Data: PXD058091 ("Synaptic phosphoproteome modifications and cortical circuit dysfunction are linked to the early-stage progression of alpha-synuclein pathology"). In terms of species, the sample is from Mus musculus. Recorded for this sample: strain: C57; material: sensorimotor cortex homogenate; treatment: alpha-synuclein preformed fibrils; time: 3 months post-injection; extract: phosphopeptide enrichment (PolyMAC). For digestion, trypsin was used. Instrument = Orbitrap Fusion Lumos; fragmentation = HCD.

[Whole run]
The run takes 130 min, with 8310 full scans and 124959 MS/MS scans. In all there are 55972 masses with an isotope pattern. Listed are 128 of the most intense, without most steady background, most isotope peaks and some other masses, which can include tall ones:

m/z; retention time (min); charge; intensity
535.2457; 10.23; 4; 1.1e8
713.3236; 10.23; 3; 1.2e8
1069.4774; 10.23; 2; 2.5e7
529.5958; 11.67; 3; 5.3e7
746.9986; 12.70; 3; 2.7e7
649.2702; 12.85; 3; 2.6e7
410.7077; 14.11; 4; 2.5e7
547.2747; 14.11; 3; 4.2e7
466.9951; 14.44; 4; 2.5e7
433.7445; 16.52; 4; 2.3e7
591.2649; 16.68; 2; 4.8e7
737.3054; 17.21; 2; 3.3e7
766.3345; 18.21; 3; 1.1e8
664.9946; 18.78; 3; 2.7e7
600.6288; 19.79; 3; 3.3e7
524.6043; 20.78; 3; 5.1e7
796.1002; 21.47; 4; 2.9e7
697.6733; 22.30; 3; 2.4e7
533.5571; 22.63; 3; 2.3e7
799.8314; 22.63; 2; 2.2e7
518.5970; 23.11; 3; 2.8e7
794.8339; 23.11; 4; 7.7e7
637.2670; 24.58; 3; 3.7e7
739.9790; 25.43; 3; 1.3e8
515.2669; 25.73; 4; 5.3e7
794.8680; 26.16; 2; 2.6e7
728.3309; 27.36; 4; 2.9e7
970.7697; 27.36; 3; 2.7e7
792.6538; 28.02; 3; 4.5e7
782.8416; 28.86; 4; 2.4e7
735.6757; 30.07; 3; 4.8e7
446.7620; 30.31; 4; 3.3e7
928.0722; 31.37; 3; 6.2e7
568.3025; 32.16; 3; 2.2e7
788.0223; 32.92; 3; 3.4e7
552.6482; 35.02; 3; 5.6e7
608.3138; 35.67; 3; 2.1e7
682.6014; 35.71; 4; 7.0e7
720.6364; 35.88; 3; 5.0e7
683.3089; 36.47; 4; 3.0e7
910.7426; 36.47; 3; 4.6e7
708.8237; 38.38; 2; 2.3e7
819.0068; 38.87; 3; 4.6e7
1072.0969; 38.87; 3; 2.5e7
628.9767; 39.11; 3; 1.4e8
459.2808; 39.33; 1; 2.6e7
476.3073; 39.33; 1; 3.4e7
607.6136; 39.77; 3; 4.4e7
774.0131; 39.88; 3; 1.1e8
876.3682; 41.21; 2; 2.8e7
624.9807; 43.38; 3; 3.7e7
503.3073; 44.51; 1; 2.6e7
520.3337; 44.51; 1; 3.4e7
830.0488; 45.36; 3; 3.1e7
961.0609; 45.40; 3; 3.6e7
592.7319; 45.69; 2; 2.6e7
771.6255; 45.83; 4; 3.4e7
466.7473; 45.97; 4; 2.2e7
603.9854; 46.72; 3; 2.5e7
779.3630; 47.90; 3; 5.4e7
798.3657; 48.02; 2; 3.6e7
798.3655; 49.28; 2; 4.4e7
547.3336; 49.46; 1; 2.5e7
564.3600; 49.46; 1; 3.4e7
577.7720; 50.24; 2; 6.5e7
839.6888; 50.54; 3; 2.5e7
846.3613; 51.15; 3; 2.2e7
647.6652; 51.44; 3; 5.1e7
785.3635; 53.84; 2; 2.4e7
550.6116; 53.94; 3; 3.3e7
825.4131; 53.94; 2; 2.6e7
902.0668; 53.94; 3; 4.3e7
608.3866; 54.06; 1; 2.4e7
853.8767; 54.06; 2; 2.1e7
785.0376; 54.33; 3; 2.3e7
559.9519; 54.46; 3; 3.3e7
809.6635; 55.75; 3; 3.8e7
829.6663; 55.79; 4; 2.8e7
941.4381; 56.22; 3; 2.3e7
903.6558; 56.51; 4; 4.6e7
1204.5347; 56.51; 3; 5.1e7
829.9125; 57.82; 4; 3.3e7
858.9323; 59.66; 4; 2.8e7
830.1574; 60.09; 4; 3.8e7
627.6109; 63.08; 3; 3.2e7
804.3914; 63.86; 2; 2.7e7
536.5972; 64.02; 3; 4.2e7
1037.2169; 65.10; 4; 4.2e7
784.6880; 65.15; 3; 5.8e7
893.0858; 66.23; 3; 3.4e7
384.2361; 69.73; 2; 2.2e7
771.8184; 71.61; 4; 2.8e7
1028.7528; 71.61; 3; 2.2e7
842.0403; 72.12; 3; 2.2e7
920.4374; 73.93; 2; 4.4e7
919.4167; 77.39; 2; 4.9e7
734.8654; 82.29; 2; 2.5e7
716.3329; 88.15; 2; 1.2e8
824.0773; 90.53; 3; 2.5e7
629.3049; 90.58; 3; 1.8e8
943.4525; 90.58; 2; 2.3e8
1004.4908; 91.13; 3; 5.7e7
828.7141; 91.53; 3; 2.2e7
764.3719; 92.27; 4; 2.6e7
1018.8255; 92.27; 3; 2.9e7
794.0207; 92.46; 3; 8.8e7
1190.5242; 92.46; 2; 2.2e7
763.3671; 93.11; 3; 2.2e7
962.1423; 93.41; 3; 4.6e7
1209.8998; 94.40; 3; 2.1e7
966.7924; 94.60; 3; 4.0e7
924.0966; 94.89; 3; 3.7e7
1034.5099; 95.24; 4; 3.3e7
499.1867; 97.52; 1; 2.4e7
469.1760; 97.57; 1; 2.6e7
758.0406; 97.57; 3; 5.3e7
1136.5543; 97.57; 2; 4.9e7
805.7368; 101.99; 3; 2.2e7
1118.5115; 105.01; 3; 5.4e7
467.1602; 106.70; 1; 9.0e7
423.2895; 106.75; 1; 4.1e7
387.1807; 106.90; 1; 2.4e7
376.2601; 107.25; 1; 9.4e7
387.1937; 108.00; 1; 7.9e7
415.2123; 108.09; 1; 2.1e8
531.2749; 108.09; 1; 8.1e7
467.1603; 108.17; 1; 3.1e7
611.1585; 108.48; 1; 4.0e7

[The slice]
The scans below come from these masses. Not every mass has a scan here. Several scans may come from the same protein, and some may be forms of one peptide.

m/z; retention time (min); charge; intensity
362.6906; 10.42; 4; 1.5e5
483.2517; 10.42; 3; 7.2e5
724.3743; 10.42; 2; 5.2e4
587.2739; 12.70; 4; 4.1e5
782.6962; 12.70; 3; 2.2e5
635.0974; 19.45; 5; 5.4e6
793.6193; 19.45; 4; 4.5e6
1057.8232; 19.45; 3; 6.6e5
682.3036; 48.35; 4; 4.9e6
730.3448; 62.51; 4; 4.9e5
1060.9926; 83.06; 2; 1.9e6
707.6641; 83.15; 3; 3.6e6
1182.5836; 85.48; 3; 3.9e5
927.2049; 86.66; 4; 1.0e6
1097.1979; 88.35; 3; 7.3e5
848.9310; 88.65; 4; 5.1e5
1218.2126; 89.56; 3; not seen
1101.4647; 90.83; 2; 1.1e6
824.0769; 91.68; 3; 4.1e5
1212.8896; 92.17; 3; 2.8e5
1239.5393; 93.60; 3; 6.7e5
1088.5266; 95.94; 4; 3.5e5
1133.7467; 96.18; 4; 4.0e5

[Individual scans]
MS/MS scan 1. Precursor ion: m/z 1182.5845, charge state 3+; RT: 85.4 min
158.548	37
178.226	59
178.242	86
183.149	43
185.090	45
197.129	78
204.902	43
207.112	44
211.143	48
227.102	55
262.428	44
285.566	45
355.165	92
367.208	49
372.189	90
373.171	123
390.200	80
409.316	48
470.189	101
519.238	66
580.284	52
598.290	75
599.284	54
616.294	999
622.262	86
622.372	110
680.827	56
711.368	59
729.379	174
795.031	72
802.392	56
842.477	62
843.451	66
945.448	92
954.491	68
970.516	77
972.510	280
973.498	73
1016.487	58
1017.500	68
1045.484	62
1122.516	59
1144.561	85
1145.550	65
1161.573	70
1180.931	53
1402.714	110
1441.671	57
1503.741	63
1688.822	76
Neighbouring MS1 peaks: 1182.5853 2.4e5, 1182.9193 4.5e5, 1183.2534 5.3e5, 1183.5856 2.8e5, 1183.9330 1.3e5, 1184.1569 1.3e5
Ranking: {"VPLSRS[+79.9663]PQAQDTLGSLAGGQTGC[+57.0215]TIQLLPEQDK": "70%", "VPLS[+79.9663]RSPQAQDTLGSLAGGQTGC[+57.0215]TIQLLPEQDK": "15%"}
Ion assignments, taking the likeliest candidate: 183.149 internal PL-CO, 197.129 b2, 211.143 internal PL, 227.102 internal PE, 372.189 y3-H2O, 373.171 y3-NH3, 390.200 y3, 470.189 internal PEQD, 519.238 y4, 598.290 y5-H2O, 616.294 y5, 622.372 b6-H3PO4, 680.827 b12^2+, 711.368 y6-H2O, 729.379 y6, 842.477 y7, 945.448 b8, 970.516 y8, 973.498 b20-H3PO4^2+, 1016.487 b9, 1144.561 b10

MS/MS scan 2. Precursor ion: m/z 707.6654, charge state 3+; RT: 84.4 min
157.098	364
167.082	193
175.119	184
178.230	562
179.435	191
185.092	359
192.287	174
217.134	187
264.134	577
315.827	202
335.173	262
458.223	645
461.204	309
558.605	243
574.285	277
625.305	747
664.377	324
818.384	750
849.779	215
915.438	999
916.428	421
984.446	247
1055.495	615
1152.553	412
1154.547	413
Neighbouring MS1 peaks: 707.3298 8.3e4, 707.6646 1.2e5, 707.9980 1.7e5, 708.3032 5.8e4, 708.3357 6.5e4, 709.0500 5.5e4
Ranking: {"SPFEIISPPAS[+79.9663]PPEMTGQR": "99%"}
Ion assignments: 157.098 a2, 167.082 b2-H2O, 175.119 y1, 185.092 b2, 458.223 y8^2+, 461.204 b4, 574.285 b5, 625.305 y12-H3PO4^2+, 818.384 y7, 915.438 y8, 1055.495 y10-H3PO4, 1152.553 y11-H3PO4

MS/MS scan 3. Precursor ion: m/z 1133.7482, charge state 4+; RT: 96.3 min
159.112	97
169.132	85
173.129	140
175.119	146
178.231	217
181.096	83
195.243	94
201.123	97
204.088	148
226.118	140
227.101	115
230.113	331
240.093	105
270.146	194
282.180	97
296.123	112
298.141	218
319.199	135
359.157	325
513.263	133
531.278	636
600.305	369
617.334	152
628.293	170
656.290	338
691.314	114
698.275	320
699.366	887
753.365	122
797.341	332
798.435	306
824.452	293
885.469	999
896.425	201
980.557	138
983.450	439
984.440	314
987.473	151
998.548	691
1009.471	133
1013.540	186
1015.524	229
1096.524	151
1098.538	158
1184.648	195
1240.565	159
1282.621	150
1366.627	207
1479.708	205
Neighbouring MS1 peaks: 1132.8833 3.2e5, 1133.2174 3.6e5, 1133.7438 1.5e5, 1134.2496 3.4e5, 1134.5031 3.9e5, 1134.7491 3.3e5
Ranking: {"TQEPAEPQKDELLGFTDQS[+79.9663]FS[+79.9663]PEDAESLSVLSVVS[+79.9663]PDTAK": "35%", "TQEPAEPQKDELLGFT[+79.9663]DQSFS[+79.9663]PEDAESLSVLSVVS[+79.9663]PDTAK": "20%", "TQEPAEPQKDELLGFTDQSFS[+79.9663]PEDAES[+79.9663]LSVLSVVS[+79.9663]PDTAK": "15%", "TQEPAEPQKDELLGFT[+79.9663]DQS[+79.9663]FSPEDAESLSVLSVVS[+79.9663]PDTAK": "5%", "none of these": "25%"}
Ion assignments, taking the likeliest candidate: 201.123 y2-NH3, 226.118 internal PQ, 227.101 internal EP, 230.113 b2, 298.141 internal EPA, 319.199 y3, 359.157 b3, 513.263 y5-H2O, 531.278 y5, 600.305 y6-H3PO4, 628.293 a6, 656.290 b6, 698.275 y6, 699.366 y7-H3PO4, 797.341 y7, 798.435 y8-H3PO4, 885.469 y9-H3PO4, 896.425 y8, 983.450 y9, 998.548 y10-H3PO4, 1096.524 y10, 1184.648 y12-H3PO4, 1282.621 y12, 1366.627 b12, 1479.708 b13

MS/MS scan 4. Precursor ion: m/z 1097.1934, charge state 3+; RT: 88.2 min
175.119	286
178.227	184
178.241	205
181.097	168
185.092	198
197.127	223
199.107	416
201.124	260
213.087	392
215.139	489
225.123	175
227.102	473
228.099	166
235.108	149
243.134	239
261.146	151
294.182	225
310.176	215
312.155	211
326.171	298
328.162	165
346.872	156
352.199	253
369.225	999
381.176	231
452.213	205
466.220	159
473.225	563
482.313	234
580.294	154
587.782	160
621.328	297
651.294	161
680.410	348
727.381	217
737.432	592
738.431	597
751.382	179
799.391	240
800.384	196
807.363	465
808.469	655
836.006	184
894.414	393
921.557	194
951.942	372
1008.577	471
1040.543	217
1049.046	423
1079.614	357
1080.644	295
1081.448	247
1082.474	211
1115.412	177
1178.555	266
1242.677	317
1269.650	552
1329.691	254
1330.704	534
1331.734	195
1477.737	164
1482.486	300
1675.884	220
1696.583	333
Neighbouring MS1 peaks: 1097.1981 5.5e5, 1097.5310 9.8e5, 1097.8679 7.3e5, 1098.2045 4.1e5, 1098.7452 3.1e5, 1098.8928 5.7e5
Ranking: {"ELSSAVS[+79.9663]PPNLHSDTPTFSYASLAGPTIPPR": "60%", "ELSSAVSPPNLHSDT[+79.9663]PTFSYASLAGPTIPPR": "5%", "ELSS[+79.9663]AVSPPNLHSDTPTFSYASLAGPTIPPR": "5%", "ELS[+79.9663]SAVSPPNLHSDTPTFSYASLAGPTIPPR": "5%", "none of these": "25%"}
Ion assignments, taking the likeliest candidate: 175.119 y1, 215.139 a2, 225.123 b2-H2O, 243.134 b2, 312.155 b3-H2O, 352.199 y3-NH3, 369.225 y3, 482.313 y4, 680.410 y6, 737.432 y7, 808.469 y8, 921.557 y9, 1008.577 y10, 1079.614 y11, 1242.677 y12, 1329.691 y13

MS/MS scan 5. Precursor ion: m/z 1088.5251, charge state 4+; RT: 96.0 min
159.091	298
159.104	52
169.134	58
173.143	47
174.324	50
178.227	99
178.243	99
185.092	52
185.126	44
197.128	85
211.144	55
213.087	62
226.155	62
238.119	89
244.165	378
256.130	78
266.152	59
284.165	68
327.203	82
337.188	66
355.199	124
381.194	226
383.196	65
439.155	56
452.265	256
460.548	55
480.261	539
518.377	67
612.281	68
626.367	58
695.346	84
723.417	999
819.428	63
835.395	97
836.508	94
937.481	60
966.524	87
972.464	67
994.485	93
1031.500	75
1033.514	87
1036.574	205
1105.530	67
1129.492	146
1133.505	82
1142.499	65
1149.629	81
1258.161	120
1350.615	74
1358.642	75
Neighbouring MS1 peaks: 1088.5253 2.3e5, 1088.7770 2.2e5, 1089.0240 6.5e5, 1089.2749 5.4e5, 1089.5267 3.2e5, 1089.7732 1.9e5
Ranking: {"VPSAPGQES[+79.9663]PVPDTKSTPPTRNEPTT[+79.9663]PSWLAEIPPWVPK": "30%", "VPSAPGQES[+79.9663]PVPDTKST[+79.9663]PPTRNEPTTPSWLAEIPPWVPK": "15%", "VPSAPGQES[+79.9663]PVPDTKSTPPTRNEPTTPS[+79.9663]WLAEIPPWVPK": "15%", "VPSAPGQES[+79.9663]PVPDTKSTPPTRNEPT[+79.9663]TPSWLAEIPPWVPK": "5%", "none of these": "35%"}
Ion assignments, taking the likeliest candidate: 159.091 immonium W, 169.134 a2, 185.092 internal PS, 197.128 b2, 211.144 internal IP, 213.087 internal PD, 226.155 y2-H2O, 238.119 internal PSA-H2O, 244.165 y2, 256.130 internal PSA, 266.152 b3-H2O, 284.165 b3, 327.203 a4, 337.188 b4-H2O, 355.199 b4, 381.194 internal PPW, 383.196 internal STPP, 452.265 internal PPTR, 480.261 internal PPWV, 626.367 y5, 695.346 internal PPTRNE, 723.417 y6, 835.395 b9-H3PO4, 836.508 y7, 1031.500 b11-H3PO4, 1036.574 y9, 1105.530 b21^2+, 1129.492 b11

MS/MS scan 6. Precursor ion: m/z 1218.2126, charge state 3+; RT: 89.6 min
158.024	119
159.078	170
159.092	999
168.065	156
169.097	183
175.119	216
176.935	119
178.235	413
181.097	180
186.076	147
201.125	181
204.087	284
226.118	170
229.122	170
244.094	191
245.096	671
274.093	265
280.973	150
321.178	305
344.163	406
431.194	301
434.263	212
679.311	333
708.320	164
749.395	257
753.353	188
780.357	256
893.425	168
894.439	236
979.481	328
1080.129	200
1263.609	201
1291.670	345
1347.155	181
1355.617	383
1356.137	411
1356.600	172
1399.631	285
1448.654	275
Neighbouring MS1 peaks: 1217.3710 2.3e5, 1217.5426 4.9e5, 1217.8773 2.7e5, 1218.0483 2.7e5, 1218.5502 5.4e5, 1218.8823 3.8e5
Ranking: {"DLWPM[+15.9949]VSPEDTQSLSFSEES[+79.9663]PSKETSLDISSK": "45%", "DLWPM[+15.9949]VS[+79.9663]PEDTQSLSFSEESPSKETSLDISSK": "10%", "DLWPM[+15.9949]VSPEDTQSLSFS[+79.9663]EESPSKETSLDISSK": "10%", "DLWPM[+15.9949]VSPEDTQSLS[+79.9663]FSEESPSKETSLDISSK": "10%", "none of these": "25%"}
Ion assignments, taking the likeliest candidate: 159.092 immonium W, 201.125 a2, 229.122 b2, 321.178 y3, 344.163 internal PM[+15.9949]V, 431.194 internal PM[+15.9949]VS, 434.263 y4, 749.395 y7, 979.481 y9, 1291.670 y12, 1355.617 y25-H3PO4^2+, 1448.654 y27-H3PO4^2+

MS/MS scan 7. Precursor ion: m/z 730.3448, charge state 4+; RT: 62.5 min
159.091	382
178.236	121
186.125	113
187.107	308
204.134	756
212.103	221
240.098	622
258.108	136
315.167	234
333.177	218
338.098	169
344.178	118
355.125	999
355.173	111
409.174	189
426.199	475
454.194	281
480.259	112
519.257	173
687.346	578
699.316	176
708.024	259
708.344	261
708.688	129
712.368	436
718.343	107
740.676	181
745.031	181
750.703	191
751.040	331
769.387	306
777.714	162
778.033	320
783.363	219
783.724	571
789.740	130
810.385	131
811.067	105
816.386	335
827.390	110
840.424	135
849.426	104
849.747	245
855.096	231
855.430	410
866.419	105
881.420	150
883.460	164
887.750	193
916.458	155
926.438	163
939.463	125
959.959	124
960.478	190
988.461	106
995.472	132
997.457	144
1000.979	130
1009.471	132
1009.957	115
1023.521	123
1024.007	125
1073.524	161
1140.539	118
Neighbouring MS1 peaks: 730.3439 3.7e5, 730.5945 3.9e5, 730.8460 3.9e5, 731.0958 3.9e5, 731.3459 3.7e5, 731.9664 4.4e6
Ranking: {"EQDVVQGWRETS[+79.9663]PTRGEPVPAWEGK": "80%", "EQDVVQGWRET[+79.9663]SPTRGEPVPAWEGK": "10%"}
Ion assignments, taking the likeliest candidate: 159.091 immonium W, 186.125 y2-H2O, 187.107 y2-NH3, 204.134 y2, 240.098 b2-H2O, 258.108 b2, 315.167 y3-H2O, 333.177 y3, 344.178 y6^2+, 355.125 b3-H2O, 355.173 internal PAW, 454.194 b4-H2O, 519.257 y4, 687.346 y6, 699.316 b12-H3PO4^2+, 712.368 y13^2+, 740.676 y19^3+, 769.387 y7-NH3, 783.363 y20^3+, 816.386 y21^3+, 883.460 y8, 887.750 y23^3+, 995.472 y9-NH3

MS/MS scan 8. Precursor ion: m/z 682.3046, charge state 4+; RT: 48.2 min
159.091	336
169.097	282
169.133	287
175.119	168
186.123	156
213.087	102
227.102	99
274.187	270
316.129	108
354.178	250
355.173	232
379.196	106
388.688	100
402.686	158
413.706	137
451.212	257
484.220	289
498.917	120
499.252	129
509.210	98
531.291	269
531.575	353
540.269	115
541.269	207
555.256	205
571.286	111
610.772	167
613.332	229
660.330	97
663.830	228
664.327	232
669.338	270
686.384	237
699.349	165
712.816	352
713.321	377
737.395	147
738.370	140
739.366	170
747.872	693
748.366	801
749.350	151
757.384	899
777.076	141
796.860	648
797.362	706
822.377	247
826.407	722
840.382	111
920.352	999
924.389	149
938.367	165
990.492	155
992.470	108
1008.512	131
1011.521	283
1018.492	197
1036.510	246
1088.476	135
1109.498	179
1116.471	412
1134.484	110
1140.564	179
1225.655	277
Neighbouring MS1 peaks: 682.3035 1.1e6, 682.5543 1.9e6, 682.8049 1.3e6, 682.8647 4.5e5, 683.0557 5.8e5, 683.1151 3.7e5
Ranking: {"ETS[+79.9663]PTRGEPVPAWEGKS[+79.9663]PEQEVR": "70%", "ET[+79.9663]SPTRGEPVPAWEGKS[+79.9663]PEQEVR": "15%", "ETSPT[+79.9663]RGEPVPAWEGKS[+79.9663]PEQEVR": "10%"}
Ion assignments, taking the likeliest candidate: 159.091 immonium W, 169.097 internal PA, 175.119 y1, 186.123 internal GK, 213.087 b2-H2O, 227.102 internal EP, 274.187 y2, 316.129 internal WE, 379.196 y6^2+, 413.706 y7-H3PO4^2+, 484.220 internal PAWE, 509.210 b9-H2O^2+, 531.291 y4, 531.575 y13^3+, 541.269 internal PTRGE, 555.256 y9^2+, 610.772 y10-H2O^2+, 660.330 y5, 663.830 y11-H3PO4^2+, 664.327 y11-H3PO4^2+ iso1, 669.338 internal PAWEGK, 699.349 y12-H3PO4^2+, 712.816 y11^2+, 713.321 y11^2+ iso1, 739.366 y6-H2O, 747.872 y13-H3PO4^2+, 757.384 y6, 796.860 y13^2+, 797.362 y13^2+ iso1, 826.407 y7-H3PO4, 840.382 b8-H3PO4, 920.352 b8-H2O, 924.389 y7, 938.367 b8, 1011.521 y9-H3PO4, 1036.510 b10-H3PO4, 1109.498 y9, 1116.471 b10-H2O, 1134.484 b10, 1140.564 y10-H3PO4

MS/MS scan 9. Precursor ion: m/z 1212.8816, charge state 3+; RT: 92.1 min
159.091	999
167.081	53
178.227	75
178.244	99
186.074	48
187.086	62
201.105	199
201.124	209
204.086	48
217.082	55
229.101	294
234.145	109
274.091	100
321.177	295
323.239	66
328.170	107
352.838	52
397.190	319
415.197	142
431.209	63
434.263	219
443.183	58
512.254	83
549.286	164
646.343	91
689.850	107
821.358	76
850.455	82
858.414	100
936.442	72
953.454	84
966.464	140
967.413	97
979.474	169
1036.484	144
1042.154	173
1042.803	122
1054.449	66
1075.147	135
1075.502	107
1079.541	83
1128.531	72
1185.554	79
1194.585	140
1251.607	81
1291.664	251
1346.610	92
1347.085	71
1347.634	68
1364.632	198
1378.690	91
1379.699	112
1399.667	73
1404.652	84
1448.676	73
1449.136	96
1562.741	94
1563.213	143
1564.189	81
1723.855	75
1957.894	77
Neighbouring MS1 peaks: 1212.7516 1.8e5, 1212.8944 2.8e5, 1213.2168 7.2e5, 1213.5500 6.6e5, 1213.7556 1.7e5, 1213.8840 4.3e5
Ranking: {"DLWPMVS[+79.9663]PEDTQSLSFSEESPSKETSLDISSK": "90%"}
Ion assignments: 159.091 immonium W, 201.105 internal PM-CO, 201.124 a2, 217.082 internal DT, 229.101 internal PM, 234.145 y2, 321.177 y3, 328.170 internal PMV, 397.190 b3-H2O, 415.197 b3, 434.263 y4, 512.254 b4, 549.286 y5, 646.343 y12^2+, 689.850 y13^2+, 850.455 y8, 979.474 y18^2+, 1079.541 y20^2+, 1185.554 y22-NH3^2+, 1251.607 y23^2+, 1291.664 y12, 1364.632 y25^2+, 1378.690 y13, 1379.699 y13 iso1, 1448.676 y27-H3PO4^2+, 1562.741 y29-H3PO4^2+, 1563.213 y28^2+, 1723.855 y16, 1957.894 y18

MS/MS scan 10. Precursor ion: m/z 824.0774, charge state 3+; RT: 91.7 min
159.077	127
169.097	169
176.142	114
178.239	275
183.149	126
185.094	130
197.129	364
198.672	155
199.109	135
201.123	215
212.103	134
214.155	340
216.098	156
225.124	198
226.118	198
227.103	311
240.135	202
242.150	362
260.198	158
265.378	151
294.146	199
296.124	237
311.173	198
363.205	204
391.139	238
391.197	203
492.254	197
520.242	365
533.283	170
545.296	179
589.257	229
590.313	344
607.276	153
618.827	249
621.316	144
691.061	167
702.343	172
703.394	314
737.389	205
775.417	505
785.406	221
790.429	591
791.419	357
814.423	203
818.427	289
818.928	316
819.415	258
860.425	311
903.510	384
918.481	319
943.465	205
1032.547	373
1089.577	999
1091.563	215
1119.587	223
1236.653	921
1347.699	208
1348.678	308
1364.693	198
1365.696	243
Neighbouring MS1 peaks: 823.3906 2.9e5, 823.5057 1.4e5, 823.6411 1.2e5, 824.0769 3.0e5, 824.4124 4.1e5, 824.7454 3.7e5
Ranking: {"QLS[+79.9663]PESLGTLQFGELSLGKEEK": "98%"}
Ion assignments: 159.077 internal GT, 199.109 internal PE-CO, 201.123 internal SL, 214.155 a2, 225.124 b2-NH3, 227.103 internal PE, 242.150 b2, 311.173 b3-H3PO4, 391.139 b3-H2O, 533.283 y4, 545.296 y10^2+, 590.313 y5, 618.827 y11^2+, 703.394 y6, 737.389 b7-H3PO4, 790.429 y7, 791.419 prec-H3PO4^3+, 818.427 y15^2+, 818.928 y15^2+ iso1, 903.510 y8, 918.481 y17^2+, 1032.547 y9, 1089.577 y10, 1236.653 y11, 1347.699 y12-NH3, 1364.693 y12, 1365.696 y12 iso1

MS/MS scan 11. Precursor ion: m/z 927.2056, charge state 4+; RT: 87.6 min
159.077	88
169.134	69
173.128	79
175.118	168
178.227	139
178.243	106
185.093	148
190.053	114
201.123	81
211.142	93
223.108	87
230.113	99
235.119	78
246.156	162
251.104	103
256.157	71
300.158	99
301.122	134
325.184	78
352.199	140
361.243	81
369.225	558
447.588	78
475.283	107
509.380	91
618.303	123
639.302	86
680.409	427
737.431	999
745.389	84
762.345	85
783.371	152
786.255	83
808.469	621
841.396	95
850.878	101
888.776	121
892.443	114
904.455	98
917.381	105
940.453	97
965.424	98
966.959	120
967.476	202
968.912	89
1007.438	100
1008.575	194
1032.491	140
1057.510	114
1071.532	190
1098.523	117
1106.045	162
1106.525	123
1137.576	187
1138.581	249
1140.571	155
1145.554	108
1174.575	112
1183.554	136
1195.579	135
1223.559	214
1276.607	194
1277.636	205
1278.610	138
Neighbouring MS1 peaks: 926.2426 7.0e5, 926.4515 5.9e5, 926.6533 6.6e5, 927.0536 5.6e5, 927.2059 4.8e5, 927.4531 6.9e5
Ranking: {"SAEKELSSAVS[+79.9663]PPNLHSDTPTFSYASLAGPTIPPR selected as M+1": "35%", "SAEKELS[+79.9663]SAVSPPNLHSDTPTFSYASLAGPTIPPR selected as M+1": "20%", "SAEKELSS[+79.9663]AVSPPNLHSDTPTFSYASLAGPTIPPR selected as M+1": "20%", "S[+79.9663]AEKELSSAVSPPNLHSDTPTFSYASLAGPTIPPR selected as M+1": "5%", "none of these": "20%"}
Ion assignments, taking the likeliest candidate: 159.077 b2, 173.128 internal LS-CO, 175.118 y1, 201.123 internal LS, 211.142 internal IP, 223.108 internal SY-CO, 251.104 internal SY, 300.158 internal TPT, 352.199 y3-NH3, 369.225 y3, 680.409 y6, 737.431 y7, 808.469 y8, 965.424 b18^2+, 966.959 b19-H3PO4^2+, 1007.438 b19-NH3^2+, 1008.575 y10, 1071.532 b11-H3PO4

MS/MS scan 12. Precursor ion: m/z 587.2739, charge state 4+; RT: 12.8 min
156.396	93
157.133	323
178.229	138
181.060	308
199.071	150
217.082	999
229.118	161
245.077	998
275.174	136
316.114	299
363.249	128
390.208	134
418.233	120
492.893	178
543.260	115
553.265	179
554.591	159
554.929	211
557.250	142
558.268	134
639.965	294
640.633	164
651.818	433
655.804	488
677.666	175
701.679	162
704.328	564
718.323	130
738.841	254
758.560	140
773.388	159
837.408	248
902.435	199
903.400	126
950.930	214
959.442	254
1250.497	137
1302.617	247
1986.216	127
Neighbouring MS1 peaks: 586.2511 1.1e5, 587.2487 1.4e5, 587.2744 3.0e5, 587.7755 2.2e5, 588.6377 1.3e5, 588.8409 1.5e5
Ranking: {"DEALDEENKPGGQQDKTSEQK": "90%"}
Ion assignments: 217.082 a2, 229.118 internal LD, 245.077 b2, 275.174 y2, 316.114 b3, 639.965 y17^3+, 651.818 y12^2+, 837.408 y15^2+, 950.930 y17-NH3^2+, 959.442 y17^2+

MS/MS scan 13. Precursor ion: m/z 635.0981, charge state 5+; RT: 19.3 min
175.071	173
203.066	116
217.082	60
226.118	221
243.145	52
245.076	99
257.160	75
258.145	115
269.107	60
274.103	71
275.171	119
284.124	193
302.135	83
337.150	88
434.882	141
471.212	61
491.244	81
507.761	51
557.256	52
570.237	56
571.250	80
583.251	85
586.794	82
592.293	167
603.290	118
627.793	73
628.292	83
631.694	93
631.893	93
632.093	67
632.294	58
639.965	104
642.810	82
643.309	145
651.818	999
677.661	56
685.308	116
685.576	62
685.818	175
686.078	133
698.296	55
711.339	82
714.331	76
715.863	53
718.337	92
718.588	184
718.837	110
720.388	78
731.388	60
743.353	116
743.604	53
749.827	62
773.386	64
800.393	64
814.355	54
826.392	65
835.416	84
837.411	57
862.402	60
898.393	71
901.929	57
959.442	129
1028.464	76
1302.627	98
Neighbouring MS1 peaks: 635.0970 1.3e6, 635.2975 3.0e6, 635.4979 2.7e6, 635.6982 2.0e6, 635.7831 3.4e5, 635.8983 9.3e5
Relative to scan 12, this peptide measures about 825.39 Da heavier. Shared peaks include that scan's y2, y12^2+, y15^2+, y17^2+ and y17^3+.
Ranking: {"DSVMHQKDEALDEENKPGGQQDKTSEQK": "99%"}
Ion assignments: 175.071 a2, 203.066 b2, 217.082 internal SE, 243.145 internal NK, 245.076 internal DE, 257.160 y2-H2O, 258.145 y2-NH3, 269.107 internal MH, 275.171 y2, 284.124 b3-H2O, 302.135 b3, 434.882 y12^3+, 471.212 b8^2+, 491.244 y4, 570.237 b5, 571.250 b10^2+, 583.251 internal PGGQQD, 592.293 y5, 603.290 y11^2+, 627.793 b11^2+, 628.292 b11^2+ iso1, 631.694 prec-NH3^5+, 631.893 prec-NH3^5+ iso1, 632.093 prec-NH3^5+ iso2, 632.294 prec-NH3^5+ iso3, 639.965 y17^3+, 642.810 y12-H2O^2+, 643.309 y12-NH3^2+, 651.818 y12^2+, 677.661 y18^3+, 685.308 b12^2+, 698.296 b6, 715.863 y13^2+, 720.388 y6, 749.827 b13^2+, 814.355 b14^2+, 826.392 b7, 835.416 y7, 837.411 y15^2+, 901.929 y16^2+, 959.442 y17^2+, 1302.627 y12

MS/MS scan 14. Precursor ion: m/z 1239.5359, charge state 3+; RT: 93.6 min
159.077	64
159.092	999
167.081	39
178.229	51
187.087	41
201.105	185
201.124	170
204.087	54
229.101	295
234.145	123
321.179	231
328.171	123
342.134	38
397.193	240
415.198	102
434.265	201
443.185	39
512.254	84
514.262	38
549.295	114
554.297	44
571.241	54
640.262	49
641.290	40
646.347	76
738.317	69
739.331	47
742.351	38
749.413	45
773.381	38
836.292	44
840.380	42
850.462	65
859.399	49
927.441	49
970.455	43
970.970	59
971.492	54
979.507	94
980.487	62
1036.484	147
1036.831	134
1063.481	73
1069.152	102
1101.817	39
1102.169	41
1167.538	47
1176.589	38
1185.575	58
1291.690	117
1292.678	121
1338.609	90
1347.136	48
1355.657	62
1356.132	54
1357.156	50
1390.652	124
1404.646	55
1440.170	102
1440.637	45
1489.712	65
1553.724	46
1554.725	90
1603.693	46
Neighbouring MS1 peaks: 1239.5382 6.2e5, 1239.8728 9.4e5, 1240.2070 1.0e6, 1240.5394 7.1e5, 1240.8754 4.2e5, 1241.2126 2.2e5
Ranking: {"DLWPMVS[+79.9663]PEDTQSLSFSEES[+79.9663]PSKETSLDISSK": "45%", "DLWPMVS[+79.9663]PEDTQSLS[+79.9663]FSEESPSKETSLDISSK": "15%", "DLWPMVS[+79.9663]PEDTQSLSFS[+79.9663]EESPSKETSLDISSK": "15%", "none of these": "25%"}
Ion assignments, taking the likeliest candidate: 159.092 immonium W, 201.105 internal PM-CO, 201.124 a2, 229.101 internal PM, 234.145 y2, 321.179 y3, 328.171 internal PMV, 342.134 internal PED, 397.193 b3-H2O, 415.198 b3, 434.265 y4, 443.185 internal PEDT, 512.254 b4, 549.295 y5, 554.297 y10^2+, 571.241 internal PEDTQ, 646.347 y12^2+, 742.351 b6, 749.413 y7, 850.462 y8, 970.455 y18-H3PO4^2+, 979.507 y9, 1291.690 y12, 1355.657 y25-H3PO4^2+, 1356.132 y24^2+, 1404.646 y25^2+

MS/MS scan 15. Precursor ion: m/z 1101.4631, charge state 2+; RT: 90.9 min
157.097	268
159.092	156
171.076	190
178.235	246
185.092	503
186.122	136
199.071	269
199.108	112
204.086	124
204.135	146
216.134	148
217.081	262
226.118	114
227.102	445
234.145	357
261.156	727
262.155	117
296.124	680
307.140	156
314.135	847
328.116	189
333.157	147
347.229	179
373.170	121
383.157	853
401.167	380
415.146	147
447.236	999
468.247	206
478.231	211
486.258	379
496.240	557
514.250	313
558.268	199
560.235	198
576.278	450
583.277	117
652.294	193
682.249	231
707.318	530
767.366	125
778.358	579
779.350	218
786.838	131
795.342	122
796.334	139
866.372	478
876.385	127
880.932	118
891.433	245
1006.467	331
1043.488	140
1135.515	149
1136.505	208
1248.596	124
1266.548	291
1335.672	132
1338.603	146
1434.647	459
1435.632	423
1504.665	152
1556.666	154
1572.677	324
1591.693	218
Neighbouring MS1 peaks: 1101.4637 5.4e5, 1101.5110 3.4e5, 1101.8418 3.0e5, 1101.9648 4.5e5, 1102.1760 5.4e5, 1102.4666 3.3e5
Ranking: {"SPESLSS[+79.9663]PAMEDLAMEWGGK": "70%", "SPESLS[+79.9663]SPAMEDLAMEWGGK": "25%"}
Ion assignments, taking the likeliest candidate: 157.097 a2, 159.092 immonium W, 185.092 b2, 186.122 y2-H2O, 199.071 internal ES-H2O, 199.108 internal PE-CO, 204.135 y2, 217.081 internal ES, 227.102 internal PE, 261.156 y3, 296.124 b3-H2O, 314.135 b3, 373.170 a4, 383.157 b4-H2O, 401.167 b4, 447.236 y4, 486.258 a5, 496.240 b5-H2O, 514.250 b5, 558.268 y5-H2O, 576.278 y5, 583.277 b6-H2O, 707.318 y6, 778.358 y7, 891.433 y8, 1006.467 y9, 1135.515 y10, 1266.548 y11, 1434.647 y13

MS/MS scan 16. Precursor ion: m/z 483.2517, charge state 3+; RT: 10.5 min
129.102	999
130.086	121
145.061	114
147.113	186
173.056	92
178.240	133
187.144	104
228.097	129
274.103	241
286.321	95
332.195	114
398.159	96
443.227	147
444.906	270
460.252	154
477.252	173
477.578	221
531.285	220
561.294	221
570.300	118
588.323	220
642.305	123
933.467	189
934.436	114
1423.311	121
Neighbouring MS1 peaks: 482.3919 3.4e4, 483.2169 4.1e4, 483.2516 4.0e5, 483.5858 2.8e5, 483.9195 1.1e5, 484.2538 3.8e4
Ranking: {"DGTLKEDKTQGQK": "99%"}
Ion assignments: 129.102 y1-H2O, 130.086 y1-NH3, 145.061 a2, 147.113 y1, 173.056 b2, 274.103 b3, 332.195 y3, 443.227 y4-NH3, 444.906 y12^3+, 460.252 y4, 477.252 prec-H2O^3+, 477.578 prec-NH3^3+, 531.285 y9^2+, 561.294 y5, 933.467 y8

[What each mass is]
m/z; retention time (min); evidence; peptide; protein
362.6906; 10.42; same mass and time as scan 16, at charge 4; DGTLKEDKTQGQK; Map1a
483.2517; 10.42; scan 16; DGTLKEDKTQGQK; Map1a
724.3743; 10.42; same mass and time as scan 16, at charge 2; DGTLKEDKTQGQK; Map1a
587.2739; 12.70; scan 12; DEALDEENKPGGQQDKTSEQK; Map1a
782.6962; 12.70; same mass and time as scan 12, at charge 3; DEALDEENKPGGQQDKTSEQK; Map1a
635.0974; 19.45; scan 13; DSVMHQKDEALDEENKPGGQQDKTSEQK; Map1a
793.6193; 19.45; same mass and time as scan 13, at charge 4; DSVMHQKDEALDEENKPGGQQDKTSEQK; Map1a
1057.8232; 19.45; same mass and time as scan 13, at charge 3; DSVMHQKDEALDEENKPGGQQDKTSEQK; Map1a
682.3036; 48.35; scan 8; ETS[+79.9663]PTRGEPVPAWEGKS[+79.9663]PEQEVR (site uncertain); Map1a
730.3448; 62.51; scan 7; EQDVVQGWRETS[+79.9663]PTRGEPVPAWEGK (site uncertain); Map1a
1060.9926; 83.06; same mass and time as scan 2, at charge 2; SPFEIISPPAS[+79.9663]PPEMTGQR; Map1a
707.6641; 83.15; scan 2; SPFEIISPPAS[+79.9663]PPEMTGQR; Map1a
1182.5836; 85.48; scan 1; VPLSRS[+79.9663]PQAQDTLGSLAGGQTGC[+57.0215]TIQLLPEQDK (site uncertain); Map1a
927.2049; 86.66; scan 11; SAEKELSSAVS[+79.9663]PPNLHSDTPTFSYASLAGPTIPPR selected as M+1 (site uncertain); Map1a
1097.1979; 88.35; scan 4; ELSSAVS[+79.9663]PPNLHSDTPTFSYASLAGPTIPPR (uncertain); Map1a, if the peptide is right
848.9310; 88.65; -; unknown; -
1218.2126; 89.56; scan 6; DLWPM[+15.9949]VSPEDTQSLSFSEES[+79.9663]PSKETSLDISSK (only a guess); Map1a, if the peptide is right
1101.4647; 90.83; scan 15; SPESLSS[+79.9663]PAMEDLAMEWGGK (site uncertain); Map1a
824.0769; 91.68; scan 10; QLS[+79.9663]PESLGTLQFGELSLGKEEK; Map1a
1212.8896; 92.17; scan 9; DLWPMVS[+79.9663]PEDTQSLSFSEESPSKETSLDISSK; Map1a
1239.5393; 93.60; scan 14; DLWPMVS[+79.9663]PEDTQSLSFSEES[+79.9663]PSKETSLDISSK (only a guess); Map1a, if the peptide is right
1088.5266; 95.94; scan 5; VPSAPGQES[+79.9663]PVPDTKSTPPTRNEPTT[+79.9663]PSWLAEIPPWVPK (only a guess); Map1a, if the peptide is right
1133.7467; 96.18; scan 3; TQEPAEPQKDELLGFTDQS[+79.9663]FS[+79.9663]PEDAESLSVLSVVS[+79.9663]PDTAK (only a guess); Map1a, if the peptide is right

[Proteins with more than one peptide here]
- Scans 1, 2, 7, 8, 9, 10, 11, 12, 13, 15 and 16: 11 peptides of Microtubule-associated protein 1A (Map1a, Q9QYR6). These scans cover residues 1057-1089, 1171-1224, 1310-1329, 1369-1396, 1548-1560, 1623-1654, 1762-1780 and 1983-2017 of its 2776 residues. Scans 3, 4, 5, 6 and 14 may belong here too.